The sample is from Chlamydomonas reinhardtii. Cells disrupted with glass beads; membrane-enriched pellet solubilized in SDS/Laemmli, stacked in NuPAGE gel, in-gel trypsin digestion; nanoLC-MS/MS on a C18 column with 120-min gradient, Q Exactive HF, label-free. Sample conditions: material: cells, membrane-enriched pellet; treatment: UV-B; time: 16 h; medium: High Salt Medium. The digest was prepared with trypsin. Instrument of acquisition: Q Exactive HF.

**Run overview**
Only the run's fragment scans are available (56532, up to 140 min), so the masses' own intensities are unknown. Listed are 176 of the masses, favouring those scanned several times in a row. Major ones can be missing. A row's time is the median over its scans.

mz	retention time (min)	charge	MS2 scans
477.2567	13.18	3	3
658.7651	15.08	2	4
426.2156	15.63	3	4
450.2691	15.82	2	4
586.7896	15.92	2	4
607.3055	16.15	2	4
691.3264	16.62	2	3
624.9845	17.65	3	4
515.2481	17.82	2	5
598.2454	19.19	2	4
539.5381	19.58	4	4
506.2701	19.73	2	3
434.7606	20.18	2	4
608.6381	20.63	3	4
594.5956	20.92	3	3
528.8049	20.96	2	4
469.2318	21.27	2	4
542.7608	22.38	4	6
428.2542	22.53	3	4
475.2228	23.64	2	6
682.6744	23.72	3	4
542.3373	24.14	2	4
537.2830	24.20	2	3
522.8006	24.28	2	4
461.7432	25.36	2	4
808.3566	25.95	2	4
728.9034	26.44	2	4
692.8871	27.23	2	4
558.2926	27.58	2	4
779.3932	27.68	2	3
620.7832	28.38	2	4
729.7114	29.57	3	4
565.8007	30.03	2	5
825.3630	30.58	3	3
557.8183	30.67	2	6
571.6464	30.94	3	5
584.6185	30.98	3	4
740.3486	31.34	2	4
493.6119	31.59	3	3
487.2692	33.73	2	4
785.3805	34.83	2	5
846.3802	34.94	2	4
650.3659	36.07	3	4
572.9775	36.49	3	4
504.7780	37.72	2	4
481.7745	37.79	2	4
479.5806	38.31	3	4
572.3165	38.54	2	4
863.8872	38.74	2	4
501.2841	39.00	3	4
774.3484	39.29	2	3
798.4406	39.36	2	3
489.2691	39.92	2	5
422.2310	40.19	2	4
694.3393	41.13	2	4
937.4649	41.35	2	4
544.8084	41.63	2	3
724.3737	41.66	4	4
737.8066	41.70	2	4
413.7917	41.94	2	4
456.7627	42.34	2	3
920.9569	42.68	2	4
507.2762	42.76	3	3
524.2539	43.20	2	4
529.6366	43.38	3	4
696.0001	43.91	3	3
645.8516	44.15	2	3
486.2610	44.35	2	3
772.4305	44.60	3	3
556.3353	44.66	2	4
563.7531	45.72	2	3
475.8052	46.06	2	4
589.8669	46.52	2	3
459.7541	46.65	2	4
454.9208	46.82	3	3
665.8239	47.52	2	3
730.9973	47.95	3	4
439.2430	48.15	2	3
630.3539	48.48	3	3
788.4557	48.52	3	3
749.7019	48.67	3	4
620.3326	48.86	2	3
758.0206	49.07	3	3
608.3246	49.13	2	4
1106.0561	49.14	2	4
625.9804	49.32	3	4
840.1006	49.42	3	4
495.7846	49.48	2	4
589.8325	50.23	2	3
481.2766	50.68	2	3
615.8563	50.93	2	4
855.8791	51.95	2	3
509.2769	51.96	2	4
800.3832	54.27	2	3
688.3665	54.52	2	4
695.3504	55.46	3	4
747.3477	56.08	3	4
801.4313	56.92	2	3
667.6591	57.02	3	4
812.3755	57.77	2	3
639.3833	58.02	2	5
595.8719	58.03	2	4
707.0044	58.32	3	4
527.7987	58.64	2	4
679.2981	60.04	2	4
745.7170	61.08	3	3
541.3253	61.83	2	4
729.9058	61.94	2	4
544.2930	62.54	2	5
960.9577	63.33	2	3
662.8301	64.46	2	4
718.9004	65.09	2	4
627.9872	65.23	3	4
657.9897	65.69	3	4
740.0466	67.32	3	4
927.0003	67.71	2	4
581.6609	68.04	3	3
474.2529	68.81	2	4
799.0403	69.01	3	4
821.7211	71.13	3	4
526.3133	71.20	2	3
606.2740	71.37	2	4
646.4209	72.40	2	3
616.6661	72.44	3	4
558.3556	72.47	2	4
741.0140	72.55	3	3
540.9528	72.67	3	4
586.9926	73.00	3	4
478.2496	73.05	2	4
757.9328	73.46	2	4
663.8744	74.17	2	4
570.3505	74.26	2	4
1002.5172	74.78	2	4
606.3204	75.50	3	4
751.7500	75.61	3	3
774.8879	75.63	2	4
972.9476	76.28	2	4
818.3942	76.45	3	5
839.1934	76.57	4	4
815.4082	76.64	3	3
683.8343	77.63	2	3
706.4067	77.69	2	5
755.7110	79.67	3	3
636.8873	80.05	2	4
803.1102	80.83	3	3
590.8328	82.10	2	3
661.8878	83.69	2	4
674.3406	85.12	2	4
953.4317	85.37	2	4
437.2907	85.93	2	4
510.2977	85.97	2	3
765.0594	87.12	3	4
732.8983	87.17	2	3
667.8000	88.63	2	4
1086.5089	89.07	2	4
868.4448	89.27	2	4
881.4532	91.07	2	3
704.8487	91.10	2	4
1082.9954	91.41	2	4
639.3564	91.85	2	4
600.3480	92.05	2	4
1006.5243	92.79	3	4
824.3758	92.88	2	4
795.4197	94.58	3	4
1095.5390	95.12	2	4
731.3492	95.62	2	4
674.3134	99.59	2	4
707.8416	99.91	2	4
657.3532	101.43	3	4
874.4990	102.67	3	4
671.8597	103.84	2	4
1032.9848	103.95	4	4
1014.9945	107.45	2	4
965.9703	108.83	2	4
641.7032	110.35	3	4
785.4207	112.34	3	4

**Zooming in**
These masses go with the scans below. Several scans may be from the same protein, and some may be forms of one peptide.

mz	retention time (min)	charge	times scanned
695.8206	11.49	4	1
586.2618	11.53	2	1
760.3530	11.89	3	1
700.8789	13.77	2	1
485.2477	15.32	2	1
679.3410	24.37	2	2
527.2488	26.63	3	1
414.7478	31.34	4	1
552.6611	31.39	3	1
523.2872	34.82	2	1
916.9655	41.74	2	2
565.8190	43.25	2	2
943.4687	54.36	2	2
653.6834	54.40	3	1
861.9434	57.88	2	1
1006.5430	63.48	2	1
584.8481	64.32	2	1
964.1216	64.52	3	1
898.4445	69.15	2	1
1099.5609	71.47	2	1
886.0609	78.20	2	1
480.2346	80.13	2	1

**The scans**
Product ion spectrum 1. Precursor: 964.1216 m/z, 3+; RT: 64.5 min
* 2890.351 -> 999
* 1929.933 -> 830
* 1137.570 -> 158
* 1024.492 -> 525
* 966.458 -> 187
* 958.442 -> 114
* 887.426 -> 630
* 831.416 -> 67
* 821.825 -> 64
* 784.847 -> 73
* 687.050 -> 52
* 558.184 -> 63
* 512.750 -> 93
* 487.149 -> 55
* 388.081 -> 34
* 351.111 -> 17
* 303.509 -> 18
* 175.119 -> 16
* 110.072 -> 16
Candidate: C(pyrocam)DEVAAALREDGINANALHGGLNQNER
Confidence: 40%
Other contenders: another sequence or form 60%
Peak labels: 175.119 = y1, 887.426 = y8, 1024.492 = y9, 512.750 = y9(2+), 1137.570 = y10, 388.081 = b3, 487.149 = b4, 558.184 = b5, 784.847 = b15(2+), 958.442 = p-17(3+), 2890.351 = p, 110.072 = immonium H

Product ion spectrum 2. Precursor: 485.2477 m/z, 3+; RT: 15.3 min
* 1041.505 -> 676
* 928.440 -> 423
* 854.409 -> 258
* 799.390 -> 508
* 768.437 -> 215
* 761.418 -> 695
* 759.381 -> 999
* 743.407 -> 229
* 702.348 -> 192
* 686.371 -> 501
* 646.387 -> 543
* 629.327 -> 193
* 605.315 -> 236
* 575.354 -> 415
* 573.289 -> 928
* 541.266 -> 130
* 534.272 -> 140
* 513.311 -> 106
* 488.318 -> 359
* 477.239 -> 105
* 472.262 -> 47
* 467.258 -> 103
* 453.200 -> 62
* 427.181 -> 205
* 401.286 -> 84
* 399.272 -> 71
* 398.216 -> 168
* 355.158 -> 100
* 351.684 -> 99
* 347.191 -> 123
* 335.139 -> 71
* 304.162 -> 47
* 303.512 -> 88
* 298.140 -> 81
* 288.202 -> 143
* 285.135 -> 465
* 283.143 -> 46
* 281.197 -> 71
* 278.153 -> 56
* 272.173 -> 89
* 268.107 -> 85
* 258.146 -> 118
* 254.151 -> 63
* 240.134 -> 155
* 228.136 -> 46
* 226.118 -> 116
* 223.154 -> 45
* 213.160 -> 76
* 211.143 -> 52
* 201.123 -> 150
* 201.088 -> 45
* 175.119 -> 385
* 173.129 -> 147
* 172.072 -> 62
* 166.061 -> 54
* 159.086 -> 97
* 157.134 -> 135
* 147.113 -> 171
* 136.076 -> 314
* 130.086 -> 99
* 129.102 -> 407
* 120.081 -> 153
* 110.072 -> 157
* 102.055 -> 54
Candidate: GNYTEKDASSLIR
Confidence: 99%
Peak labels: 175.119 = y1, 288.202 = y2, 401.286 = y3, 488.318 = y4, 575.354 = y5, 646.387 = y6, 761.418 = y7, 172.072 = b2, 335.139 = b3, 743.407 = y7-18, 102.055 = immonium E, 136.076 = immonium Y

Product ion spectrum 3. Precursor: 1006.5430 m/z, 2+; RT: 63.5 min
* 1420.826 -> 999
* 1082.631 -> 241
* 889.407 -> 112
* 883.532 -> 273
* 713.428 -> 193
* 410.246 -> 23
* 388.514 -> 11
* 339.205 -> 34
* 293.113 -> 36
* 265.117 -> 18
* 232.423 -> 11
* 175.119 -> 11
Candidate: YETPTPIQAQGLPIALSGR
Confidence: 90%
Peak labels: 175.119 = y1, 713.428 = y7, 883.532 = y9, 1082.631 = y11, 1420.826 = y14, 293.113 = b2, 265.117 = a2, 339.205 = internal PIQ

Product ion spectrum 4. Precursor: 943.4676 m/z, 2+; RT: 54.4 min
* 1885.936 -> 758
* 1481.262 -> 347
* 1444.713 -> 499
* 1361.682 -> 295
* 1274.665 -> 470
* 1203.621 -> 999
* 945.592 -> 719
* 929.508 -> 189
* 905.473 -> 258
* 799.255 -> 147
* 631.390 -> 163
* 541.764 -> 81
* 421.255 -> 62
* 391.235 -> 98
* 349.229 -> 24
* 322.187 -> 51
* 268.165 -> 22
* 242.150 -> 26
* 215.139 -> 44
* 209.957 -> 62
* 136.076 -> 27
Candidate: TLYM(ox)SAGQINC(cam)PIVFR
Confidence: 99%
Peak labels: 322.187 = y2, 421.255 = y3, 631.390 = y5, 905.473 = y7, 1203.621 = y10, 1274.665 = y11, 1361.682 = y12, 215.139 = b2, 1885.936 = p, 242.150 = internal QI, 136.076 = immonium Y

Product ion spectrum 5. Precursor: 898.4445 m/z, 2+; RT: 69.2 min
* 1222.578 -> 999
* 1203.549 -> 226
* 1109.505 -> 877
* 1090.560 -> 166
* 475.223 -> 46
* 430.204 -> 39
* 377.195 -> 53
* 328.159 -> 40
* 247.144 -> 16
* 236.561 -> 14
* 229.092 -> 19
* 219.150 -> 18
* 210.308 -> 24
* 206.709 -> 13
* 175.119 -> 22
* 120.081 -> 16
Candidate: FVNNVIGGENFIDMAR
Confidence: 90%
Peak labels: 175.119 = y1, 377.195 = y3, 1109.505 = y10, 1222.578 = y11, 247.144 = b2, 475.223 = b4, 219.150 = a2, 229.092 = internal NN, 328.159 = internal VNN, 120.081 = immonium F

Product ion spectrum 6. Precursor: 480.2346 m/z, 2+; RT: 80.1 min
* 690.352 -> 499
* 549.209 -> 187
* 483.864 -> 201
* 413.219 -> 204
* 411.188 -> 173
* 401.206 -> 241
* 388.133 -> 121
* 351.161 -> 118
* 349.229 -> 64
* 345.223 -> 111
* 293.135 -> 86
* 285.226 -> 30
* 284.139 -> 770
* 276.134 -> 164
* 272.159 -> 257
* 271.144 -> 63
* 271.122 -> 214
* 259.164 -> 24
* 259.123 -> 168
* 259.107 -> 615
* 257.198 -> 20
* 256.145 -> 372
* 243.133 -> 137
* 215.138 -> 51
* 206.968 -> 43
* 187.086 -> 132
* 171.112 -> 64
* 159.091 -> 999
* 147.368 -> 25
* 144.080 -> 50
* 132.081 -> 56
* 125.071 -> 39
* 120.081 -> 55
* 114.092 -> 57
Candidate: TGLEPWWA
Confidence: 35%
Other contenders: another sequence or form 65%
Peak labels: 276.134 = y2, 272.159 = b3, 401.206 = b4, 159.091 = immonium W

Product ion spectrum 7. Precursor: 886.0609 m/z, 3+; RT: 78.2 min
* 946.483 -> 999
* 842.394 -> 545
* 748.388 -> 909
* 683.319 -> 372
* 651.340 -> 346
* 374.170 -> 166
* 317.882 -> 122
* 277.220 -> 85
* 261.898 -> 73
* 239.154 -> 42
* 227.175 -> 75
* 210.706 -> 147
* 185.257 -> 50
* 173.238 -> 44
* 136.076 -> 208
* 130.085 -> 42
Candidate: SAYVC(cam)LDC(cam)GYLYDEPTPFEEVK selected as M+1
Confidence: 60%
Other contenders: another sequence or form 40%
Peak labels: 651.340 = y5, 748.388 = y6, 946.483 = y8, 130.085 = y1-17, 374.170 = internal PFE, 136.076 = immonium Y

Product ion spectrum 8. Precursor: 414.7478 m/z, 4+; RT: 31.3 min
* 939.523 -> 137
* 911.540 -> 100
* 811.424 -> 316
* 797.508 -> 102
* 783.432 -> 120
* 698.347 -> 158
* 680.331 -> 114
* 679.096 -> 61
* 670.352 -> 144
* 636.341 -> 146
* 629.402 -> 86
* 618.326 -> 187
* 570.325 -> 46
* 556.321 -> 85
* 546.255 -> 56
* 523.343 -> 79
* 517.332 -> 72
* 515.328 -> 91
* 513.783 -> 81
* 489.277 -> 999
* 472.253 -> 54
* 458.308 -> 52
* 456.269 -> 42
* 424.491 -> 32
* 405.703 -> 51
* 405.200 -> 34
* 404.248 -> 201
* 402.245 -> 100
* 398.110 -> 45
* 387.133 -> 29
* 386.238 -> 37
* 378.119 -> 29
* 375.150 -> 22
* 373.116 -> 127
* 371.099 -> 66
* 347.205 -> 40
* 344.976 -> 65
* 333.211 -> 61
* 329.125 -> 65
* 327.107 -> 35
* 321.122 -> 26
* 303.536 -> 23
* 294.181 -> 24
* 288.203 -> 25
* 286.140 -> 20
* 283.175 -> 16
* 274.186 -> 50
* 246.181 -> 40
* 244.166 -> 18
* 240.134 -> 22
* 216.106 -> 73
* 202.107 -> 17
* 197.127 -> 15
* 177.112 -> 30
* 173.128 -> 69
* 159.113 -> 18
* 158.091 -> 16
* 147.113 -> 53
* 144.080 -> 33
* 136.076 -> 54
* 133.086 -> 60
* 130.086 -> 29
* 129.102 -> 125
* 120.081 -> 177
Candidate: SIKPLDRDTLLASVK
Confidence: 90%
Peak labels: 147.113 = y1, 246.181 = y2, 333.211 = y3, 404.248 = y4, 517.332 = y5, 513.783 = b9(2+), 570.325 = b10(2+), 129.102 = y1-18, 130.086 = y1-17, 386.238 = y4-18, 173.128 = a2

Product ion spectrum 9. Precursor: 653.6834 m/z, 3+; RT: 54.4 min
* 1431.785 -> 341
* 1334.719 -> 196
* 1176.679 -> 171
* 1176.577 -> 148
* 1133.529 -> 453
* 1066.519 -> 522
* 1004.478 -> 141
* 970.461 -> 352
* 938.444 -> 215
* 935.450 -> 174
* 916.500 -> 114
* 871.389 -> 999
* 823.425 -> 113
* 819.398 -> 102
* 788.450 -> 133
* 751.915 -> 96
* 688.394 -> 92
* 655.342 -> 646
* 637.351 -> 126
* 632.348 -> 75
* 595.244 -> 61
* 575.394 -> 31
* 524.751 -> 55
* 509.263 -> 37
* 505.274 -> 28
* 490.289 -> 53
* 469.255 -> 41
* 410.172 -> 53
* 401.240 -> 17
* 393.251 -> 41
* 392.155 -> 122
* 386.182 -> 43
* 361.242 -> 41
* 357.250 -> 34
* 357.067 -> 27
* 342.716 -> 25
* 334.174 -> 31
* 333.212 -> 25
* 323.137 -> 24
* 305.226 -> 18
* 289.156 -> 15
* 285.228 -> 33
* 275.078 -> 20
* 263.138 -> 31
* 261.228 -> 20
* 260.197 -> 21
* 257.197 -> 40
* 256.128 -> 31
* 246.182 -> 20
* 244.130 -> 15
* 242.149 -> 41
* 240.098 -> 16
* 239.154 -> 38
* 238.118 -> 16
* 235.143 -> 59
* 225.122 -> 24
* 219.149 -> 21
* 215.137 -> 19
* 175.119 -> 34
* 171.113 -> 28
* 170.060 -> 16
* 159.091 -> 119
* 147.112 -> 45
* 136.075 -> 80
Candidate: AAWGAAPASVDDVKQVFVK
Confidence: 99%
Peak labels: 147.112 = y1, 246.182 = y2, 393.251 = y3, 1176.679 = y10, 632.348 = y11(2+), 1334.719 = y12, 1431.785 = y13, 751.915 = y14(2+), 386.182 = b4, 159.091 = immonium W
Looks chimeric with: AVYVSEADFFR, 2+, precursor 652.32. Ions: 171.113 = b2, 175.119 = y1, 334.174 = b3, 469.255 = y3, 871.389 = y7, 970.461 = y8, 1133.529 = y9

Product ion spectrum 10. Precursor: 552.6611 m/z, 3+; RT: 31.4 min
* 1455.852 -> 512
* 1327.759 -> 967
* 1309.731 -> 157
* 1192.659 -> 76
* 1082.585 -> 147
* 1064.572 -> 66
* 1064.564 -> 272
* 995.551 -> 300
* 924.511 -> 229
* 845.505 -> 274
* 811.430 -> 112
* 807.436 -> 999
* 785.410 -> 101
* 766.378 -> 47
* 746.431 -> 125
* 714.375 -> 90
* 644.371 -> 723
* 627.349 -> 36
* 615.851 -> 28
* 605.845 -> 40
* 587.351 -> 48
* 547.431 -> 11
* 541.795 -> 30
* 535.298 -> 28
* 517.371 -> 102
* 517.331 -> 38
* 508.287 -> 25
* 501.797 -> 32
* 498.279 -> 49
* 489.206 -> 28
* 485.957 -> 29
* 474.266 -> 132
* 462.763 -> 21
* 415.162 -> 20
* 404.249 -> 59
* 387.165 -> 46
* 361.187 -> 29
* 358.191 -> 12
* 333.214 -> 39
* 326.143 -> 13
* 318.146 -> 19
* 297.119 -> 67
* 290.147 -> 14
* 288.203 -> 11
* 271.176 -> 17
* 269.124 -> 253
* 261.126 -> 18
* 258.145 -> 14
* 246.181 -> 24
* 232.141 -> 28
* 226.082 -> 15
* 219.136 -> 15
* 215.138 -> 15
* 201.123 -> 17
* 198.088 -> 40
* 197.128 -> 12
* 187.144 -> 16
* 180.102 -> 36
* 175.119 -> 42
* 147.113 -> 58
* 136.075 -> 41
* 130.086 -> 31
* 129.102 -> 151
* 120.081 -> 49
Same neutral mass as scan 8, at another charge and at about the same time. Shared peaks include that scan's y1, y2, y3, y4 and y5.
Candidate: SIKPLDRDTLLASVK
Confidence: 99%
Peak labels: 147.113 = y1, 246.181 = y2, 333.214 = y3, 404.249 = y4, 517.331 = y5, 501.797 = y9(2+), 615.851 = y11(2+), 1327.759 = y12, 1455.852 = y13, 485.957 = y13(3+), 201.123 = b2, 129.102 = y1-18, 130.086 = y1-17, 1309.731 = y12-18, 746.431 = b14-18(2+), 258.145 = internal ASV

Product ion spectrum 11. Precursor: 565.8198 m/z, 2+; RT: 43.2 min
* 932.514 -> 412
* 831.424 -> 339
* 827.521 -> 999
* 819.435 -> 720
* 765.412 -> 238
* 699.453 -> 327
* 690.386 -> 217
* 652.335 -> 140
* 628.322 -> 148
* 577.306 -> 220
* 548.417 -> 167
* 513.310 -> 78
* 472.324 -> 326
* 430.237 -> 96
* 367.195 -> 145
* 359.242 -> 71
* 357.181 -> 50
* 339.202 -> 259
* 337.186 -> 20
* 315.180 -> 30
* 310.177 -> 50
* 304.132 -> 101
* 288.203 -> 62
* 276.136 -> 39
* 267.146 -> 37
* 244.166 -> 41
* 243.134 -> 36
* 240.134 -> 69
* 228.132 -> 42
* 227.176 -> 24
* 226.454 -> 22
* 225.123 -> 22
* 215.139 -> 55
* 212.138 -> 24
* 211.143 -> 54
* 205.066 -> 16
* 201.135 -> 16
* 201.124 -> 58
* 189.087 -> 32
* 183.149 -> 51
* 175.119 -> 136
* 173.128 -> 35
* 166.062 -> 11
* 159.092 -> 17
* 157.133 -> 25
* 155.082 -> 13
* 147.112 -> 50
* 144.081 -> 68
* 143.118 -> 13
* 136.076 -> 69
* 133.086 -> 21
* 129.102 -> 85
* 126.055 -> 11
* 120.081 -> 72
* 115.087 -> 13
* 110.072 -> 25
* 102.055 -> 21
Candidate: M(ox)GVQNILALR
Confidence: 99%
Peak labels: 175.119 = y1, 288.203 = y2, 359.242 = y3, 472.324 = y4, 699.453 = y6, 827.521 = y7, 205.066 = b2, 304.132 = b3, 240.134 = b3-64, 276.136 = a3

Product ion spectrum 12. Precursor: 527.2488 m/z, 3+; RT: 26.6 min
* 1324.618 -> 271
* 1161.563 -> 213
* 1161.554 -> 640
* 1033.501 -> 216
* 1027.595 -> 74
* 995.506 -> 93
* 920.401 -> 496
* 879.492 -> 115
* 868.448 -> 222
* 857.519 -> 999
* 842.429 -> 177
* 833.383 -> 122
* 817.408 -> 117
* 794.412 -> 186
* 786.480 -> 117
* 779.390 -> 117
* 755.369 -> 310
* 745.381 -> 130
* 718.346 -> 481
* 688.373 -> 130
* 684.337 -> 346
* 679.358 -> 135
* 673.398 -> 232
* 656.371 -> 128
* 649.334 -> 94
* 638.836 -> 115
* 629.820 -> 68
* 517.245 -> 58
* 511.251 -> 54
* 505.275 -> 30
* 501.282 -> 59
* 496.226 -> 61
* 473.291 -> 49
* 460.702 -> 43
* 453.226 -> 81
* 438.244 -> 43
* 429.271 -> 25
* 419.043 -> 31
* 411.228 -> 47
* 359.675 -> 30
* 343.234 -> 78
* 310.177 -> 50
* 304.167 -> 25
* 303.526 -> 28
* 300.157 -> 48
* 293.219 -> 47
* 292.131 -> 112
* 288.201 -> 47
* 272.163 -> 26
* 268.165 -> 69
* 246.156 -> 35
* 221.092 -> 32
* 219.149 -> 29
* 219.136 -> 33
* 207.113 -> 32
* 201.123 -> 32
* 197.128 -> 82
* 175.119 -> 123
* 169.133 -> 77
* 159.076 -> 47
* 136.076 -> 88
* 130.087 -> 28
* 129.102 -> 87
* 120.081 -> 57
Candidate: SPAYGALSDHQFMR
Confidence: 98%
Peak labels: 175.119 = y1, 453.226 = y3, 718.346 = y5, 359.675 = y5(2+), 833.383 = y6, 920.401 = y7, 460.702 = y7(2+), 1033.501 = y8, 517.245 = y8(2+), 1161.554 = y10, 1324.618 = y11, 272.163 = internal ALS, 292.131 = internal AYG, 120.081 = immonium F, 136.076 = immonium Y

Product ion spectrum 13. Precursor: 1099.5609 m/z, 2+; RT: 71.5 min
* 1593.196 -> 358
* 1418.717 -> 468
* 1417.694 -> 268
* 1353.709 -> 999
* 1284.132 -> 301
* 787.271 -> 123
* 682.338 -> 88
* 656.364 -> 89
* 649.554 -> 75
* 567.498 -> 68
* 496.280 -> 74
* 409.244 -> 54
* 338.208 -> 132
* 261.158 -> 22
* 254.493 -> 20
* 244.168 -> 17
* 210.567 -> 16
Candidate: (pyro)-QLLASGEVPGVHM(ox)YTLNLEK
Confidence: 90%
Peak labels: 1417.694 = y12, 338.208 = b3, 409.244 = b4, 496.280 = b5, 682.338 = b7, 1353.709 = y12-64

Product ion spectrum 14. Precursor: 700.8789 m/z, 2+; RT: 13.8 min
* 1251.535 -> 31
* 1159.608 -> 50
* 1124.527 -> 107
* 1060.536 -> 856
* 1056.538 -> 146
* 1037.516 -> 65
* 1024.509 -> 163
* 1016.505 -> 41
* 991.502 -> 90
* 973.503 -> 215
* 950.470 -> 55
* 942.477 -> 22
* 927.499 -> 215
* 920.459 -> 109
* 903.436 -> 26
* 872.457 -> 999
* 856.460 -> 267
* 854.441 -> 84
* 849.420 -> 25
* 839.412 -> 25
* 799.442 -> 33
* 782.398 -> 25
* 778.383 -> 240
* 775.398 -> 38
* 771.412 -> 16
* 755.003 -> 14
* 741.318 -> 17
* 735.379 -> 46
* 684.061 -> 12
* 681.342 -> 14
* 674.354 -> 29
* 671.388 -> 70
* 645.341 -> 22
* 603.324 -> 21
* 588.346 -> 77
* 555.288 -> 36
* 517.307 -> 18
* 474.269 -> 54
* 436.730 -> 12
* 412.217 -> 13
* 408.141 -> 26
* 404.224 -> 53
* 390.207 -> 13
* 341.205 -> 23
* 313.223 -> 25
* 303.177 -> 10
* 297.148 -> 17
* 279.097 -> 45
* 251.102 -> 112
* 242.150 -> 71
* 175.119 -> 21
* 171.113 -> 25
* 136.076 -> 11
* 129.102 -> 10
Candidate: IGAVSTPTANVSQR
Confidence: 99%
Peak labels: 175.119 = y1, 303.177 = y2, 390.207 = y3, 603.324 = y5, 674.354 = y6, 775.398 = y7, 872.457 = y8, 436.730 = y8(2+), 973.503 = y9, 1060.536 = y10, 1159.608 = y11, 171.113 = b2, 242.150 = b3, 854.441 = y8-18

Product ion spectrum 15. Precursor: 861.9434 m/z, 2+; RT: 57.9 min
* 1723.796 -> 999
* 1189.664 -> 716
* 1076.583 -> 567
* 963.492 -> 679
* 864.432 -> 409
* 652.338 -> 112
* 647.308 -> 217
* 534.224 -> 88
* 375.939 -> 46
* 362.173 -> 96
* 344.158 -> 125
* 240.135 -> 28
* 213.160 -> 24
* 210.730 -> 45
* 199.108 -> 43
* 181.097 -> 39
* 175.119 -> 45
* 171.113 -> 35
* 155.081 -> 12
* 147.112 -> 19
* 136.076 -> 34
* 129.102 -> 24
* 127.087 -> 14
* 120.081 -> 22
Candidate: GDPTYLIVTADSTIEK
Confidence: 90%
Peak labels: 147.112 = y1, 864.432 = y8, 963.492 = y9, 1076.583 = y10, 1189.664 = y11, 534.224 = b5, 647.308 = b6, 129.102 = y1-18, 171.113 = internal PT-28, 181.097 = internal PT-18, 199.108 = internal PT, 213.160 = internal IV, 344.158 = internal PTY-18, 362.173 = internal PTY, 136.076 = immonium Y

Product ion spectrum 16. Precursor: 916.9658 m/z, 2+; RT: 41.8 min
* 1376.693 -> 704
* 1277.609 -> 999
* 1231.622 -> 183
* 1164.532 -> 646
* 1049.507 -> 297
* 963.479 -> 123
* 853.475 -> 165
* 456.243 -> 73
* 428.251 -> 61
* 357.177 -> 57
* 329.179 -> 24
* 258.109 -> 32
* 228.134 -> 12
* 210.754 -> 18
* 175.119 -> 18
Candidate: VGAEVVIDSGC(cam)ATVAEVR selected as M+1
Confidence: 90%
Peak labels: 175.119 = y1, 1049.507 = y10, 1164.532 = y11, 1277.609 = y12, 1376.693 = y13, 228.134 = b3, 357.177 = b4, 456.243 = b5, 329.179 = a4, 428.251 = a5, 258.109 = internal GAE

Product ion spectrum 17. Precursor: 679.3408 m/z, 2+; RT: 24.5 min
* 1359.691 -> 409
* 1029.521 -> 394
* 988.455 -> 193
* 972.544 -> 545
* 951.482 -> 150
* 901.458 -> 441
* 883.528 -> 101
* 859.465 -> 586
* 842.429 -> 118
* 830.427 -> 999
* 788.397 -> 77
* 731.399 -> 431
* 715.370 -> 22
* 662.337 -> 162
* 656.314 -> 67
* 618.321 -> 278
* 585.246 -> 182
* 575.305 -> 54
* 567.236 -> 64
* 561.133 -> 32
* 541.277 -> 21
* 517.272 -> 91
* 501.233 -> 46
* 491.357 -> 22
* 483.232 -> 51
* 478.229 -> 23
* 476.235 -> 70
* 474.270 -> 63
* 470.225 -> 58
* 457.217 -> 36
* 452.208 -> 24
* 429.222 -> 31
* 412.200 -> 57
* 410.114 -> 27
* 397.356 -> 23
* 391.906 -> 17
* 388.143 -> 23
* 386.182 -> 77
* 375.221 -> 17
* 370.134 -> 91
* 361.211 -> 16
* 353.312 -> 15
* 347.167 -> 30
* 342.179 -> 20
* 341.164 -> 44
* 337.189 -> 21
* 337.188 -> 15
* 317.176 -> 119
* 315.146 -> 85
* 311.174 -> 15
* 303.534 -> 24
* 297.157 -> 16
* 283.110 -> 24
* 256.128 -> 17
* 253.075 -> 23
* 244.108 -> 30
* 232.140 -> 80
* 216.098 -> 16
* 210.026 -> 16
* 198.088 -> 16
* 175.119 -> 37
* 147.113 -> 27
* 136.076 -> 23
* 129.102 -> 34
Relative to scan 9, this peptide measures about 601.36 Da lighter. Shared peaks include scan 9's b4 and y1. Shifted by that mass: scan 9's y10 to 575.305 (y5 here), y13 to 830.427 (y8 here).
Candidate: AAWGAAPASVDDVK
Confidence: 99%
Peak labels: 147.113 = y1, 361.211 = y3, 476.235 = y4, 575.305 = y5, 662.337 = y6, 830.427 = y8, 901.458 = y9, 1029.521 = y11, 386.182 = b4, 457.217 = b5, 129.102 = y1-18, 715.370 = y7-18, 429.222 = a5, 256.128 = internal PAS, 297.157 = internal GAAP, 315.146 = internal AWG, 470.225 = internal PASVD

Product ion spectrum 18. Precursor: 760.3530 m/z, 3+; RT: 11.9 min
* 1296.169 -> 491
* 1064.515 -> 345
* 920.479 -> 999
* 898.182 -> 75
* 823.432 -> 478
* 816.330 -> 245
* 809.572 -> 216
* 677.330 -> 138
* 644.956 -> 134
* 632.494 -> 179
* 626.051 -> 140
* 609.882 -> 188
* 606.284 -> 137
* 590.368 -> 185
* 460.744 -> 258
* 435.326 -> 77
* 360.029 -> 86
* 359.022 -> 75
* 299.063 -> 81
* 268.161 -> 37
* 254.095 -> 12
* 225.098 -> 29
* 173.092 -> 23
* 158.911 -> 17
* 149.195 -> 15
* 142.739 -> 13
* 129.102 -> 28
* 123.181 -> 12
Candidate: AEGEDKDAAGASDAAPPAAGPDAPK
Confidence: 60%
Other contenders: another sequence or form 40%
Peak labels: 823.432 = y9, 920.479 = y10, 460.744 = y10(2+), 816.330 = b8, 129.102 = y1-18, 173.092 = a2

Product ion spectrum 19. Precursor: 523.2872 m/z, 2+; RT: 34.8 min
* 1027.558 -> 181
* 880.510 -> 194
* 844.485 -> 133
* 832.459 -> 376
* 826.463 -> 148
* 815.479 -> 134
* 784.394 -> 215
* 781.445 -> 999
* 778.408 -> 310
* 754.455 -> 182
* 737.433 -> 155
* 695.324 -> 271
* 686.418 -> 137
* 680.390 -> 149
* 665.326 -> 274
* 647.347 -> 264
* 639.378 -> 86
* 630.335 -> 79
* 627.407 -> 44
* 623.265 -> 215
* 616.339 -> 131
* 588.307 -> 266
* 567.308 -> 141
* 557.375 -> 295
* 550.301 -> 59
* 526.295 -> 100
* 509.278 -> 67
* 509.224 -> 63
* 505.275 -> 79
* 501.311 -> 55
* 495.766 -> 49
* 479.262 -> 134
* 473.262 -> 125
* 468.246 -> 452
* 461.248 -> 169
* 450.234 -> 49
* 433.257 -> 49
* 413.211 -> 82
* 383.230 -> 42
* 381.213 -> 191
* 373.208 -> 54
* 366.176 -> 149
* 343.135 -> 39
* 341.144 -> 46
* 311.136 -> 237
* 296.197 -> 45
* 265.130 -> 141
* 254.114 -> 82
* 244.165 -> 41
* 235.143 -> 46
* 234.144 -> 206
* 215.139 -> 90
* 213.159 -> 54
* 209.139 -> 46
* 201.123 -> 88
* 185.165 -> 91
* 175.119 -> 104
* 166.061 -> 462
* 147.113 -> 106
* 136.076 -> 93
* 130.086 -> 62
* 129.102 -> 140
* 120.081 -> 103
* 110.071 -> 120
Candidate: (fo)-HVTLVSFSK
Confidence: 90%
Peak labels: 147.113 = y1, 234.144 = y2, 381.213 = y3, 468.246 = y4, 567.308 = y5, 680.390 = y6, 781.445 = y7, 880.510 = y8, 166.061 = b1, 265.130 = b2, 366.176 = b3, 479.262 = b4, 450.234 = b8(2+), 129.102 = y1-18, 130.086 = y1-17, 461.248 = b4-18, 647.347 = b6-18, 185.165 = internal LV-28, 201.123 = internal VT, 213.159 = internal LV, 215.139 = internal TL, 110.071 = immonium H, 120.081 = immonium F

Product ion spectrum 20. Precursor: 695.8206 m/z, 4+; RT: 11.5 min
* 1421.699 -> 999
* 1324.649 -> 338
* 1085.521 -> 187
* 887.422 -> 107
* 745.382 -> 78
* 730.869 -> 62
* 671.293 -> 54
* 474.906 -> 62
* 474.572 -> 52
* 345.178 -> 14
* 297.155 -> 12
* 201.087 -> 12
Candidate: AEGEDKDAAGASDAAPPAAGPDAPKESER
Confidence: 60%
Other contenders: another sequence or form 40%
Peak labels: 745.382 = y6, 1085.521 = y10, 1324.649 = y13, 1421.699 = y14, 474.572 = y14(3+), 201.087 = b2, 297.155 = internal PAAG, 345.178 = internal KES, 474.906 = y14(3+) isotope

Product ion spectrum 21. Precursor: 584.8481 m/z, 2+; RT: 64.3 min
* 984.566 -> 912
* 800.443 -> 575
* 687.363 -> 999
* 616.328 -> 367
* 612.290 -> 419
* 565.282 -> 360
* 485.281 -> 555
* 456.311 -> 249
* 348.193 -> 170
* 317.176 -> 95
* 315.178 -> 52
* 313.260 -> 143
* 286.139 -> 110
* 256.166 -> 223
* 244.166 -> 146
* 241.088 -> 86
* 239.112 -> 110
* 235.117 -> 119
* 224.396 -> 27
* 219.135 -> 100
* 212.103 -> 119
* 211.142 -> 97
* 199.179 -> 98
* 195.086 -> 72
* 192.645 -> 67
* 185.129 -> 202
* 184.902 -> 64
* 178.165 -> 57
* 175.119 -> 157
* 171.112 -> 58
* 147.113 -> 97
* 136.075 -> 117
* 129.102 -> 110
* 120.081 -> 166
Candidate: ALALLAMPGVGR
Confidence: 99%
Peak labels: 175.119 = y1, 485.281 = y5, 616.328 = y6, 687.363 = y7, 800.443 = y8, 984.566 = y10, 185.129 = b2, 256.166 = b3

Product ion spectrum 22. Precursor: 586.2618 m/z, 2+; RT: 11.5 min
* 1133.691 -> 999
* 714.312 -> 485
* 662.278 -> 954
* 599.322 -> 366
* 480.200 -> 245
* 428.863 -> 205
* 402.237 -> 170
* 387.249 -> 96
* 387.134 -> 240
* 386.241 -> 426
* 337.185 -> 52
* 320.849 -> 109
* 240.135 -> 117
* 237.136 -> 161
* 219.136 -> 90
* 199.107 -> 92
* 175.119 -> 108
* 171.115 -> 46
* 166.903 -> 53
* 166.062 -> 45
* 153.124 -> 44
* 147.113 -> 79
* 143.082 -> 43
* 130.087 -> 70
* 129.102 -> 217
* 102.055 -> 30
Candidate: unassigned

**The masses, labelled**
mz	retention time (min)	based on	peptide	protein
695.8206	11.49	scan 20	AEGEDKDAAGASDAAPPAAGPDAPKESER (uncertain)	MI domain-containing protein (A0A2K3DML4), if the peptide is right
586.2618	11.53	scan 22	unassigned	-
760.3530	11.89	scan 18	AEGEDKDAAGASDAAPPAAGPDAPK (uncertain)	MI domain-containing protein (A0A2K3DML4), if the peptide is right
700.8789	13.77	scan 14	IGAVSTPTANVSQR	RNA helicase (A0A2K3DW82)
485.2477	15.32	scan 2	GNYTEKDASSLIR	Protein kinase domain-containing protein (A0A2K3DBM5)
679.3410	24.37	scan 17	AAWGAAPASVDDVK	methylenetetrahydrofolate reductase (NADH) (A0A2K3DA10)
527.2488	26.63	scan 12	SPAYGALSDHQFMR	methylenetetrahydrofolate reductase (NADH) (A0A2K3DA10)
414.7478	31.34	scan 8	SIKPLDRDTLLASVK	Pyruvate dehydrogenase E1 component subunit beta (A8JBC6)
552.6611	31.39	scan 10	SIKPLDRDTLLASVK	Pyruvate dehydrogenase E1 component subunit beta (A8JBC6)
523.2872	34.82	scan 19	(fo)-HVTLVSFSK	Pyruvate dehydrogenase E1 component subunit beta (A8JBC6)
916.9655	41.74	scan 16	VGAEVVIDSGC(cam)ATVAEVR selected as M+1	Uncharacterized protein (A8J0N1)
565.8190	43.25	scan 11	M(ox)GVQNILALR	methylenetetrahydrofolate reductase (NADH) (A0A2K3DA10)
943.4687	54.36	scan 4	TLYM(ox)SAGQINC(cam)PIVFR	Pyruvate dehydrogenase E1 component subunit beta (A8JBC6)
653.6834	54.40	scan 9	AAWGAAPASVDDVKQVFVK	methylenetetrahydrofolate reductase (NADH) (A0A2K3DA10)
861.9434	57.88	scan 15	GDPTYLIVTADSTIEK	petC
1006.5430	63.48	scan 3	YETPTPIQAQGLPIALSGR	RNA helicase (A0A2K3DW82)
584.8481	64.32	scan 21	ALALLAMPGVGR	Uncharacterized protein (A0A2K3D1J1)
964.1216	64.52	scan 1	C(pyrocam)DEVAAALREDGINANALHGGLNQNER (only a guess)	RNA helicase (A0A2K3DW82), if the peptide is right
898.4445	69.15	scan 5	FVNNVIGGENFIDMAR	Uncharacterized protein (A8J0N1)
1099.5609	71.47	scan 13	(pyro)-QLLASGEVPGVHM(ox)YTLNLEK	methylenetetrahydrofolate reductase (NADH) (A0A2K3DA10)
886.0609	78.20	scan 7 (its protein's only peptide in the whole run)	SAYVC(cam)LDC(cam)GYLYDEPTPFEEVK selected as M+1 (uncertain)	Uncharacterized protein (A8JGB1), if the peptide is right (rests on one peptide)
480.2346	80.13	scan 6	TGLEPWWA (only a guess)	petC, if the peptide is right

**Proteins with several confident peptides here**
- Scans 3 and 14: 2 peptides of RNA helicase (CHLRE_03g158750v5, A0A2K3DW82). These scans cover residues 141-159 and 331-344 of its 570 residues. Scan 1 may belong here too.
- Scans 4, 8, 10 and 19: 3 peptides of Pyruvate dehydrogenase E1 component subunit beta (CHLRE_16g677026v5, A8JBC6). These scans cover residues 127-142, 233-241 and 267-281 of its 353 residues.
- Scans 5 and 16: 2 peptides of Uncharacterized protein (CHLRE_02g141100v5, A8J0N1). These scans cover residues 191-208 and 384-399 of its 404 residues.
- Scans 9, 11, 12, 13 and 17: 5 peptides of methylenetetrahydrofolate reductase (NADH) (CHLRE_10g433600v5, A0A2K3DA10). These scans cover residues 102-111, 273-292, 361-374 and 388-406 of its 600 residues.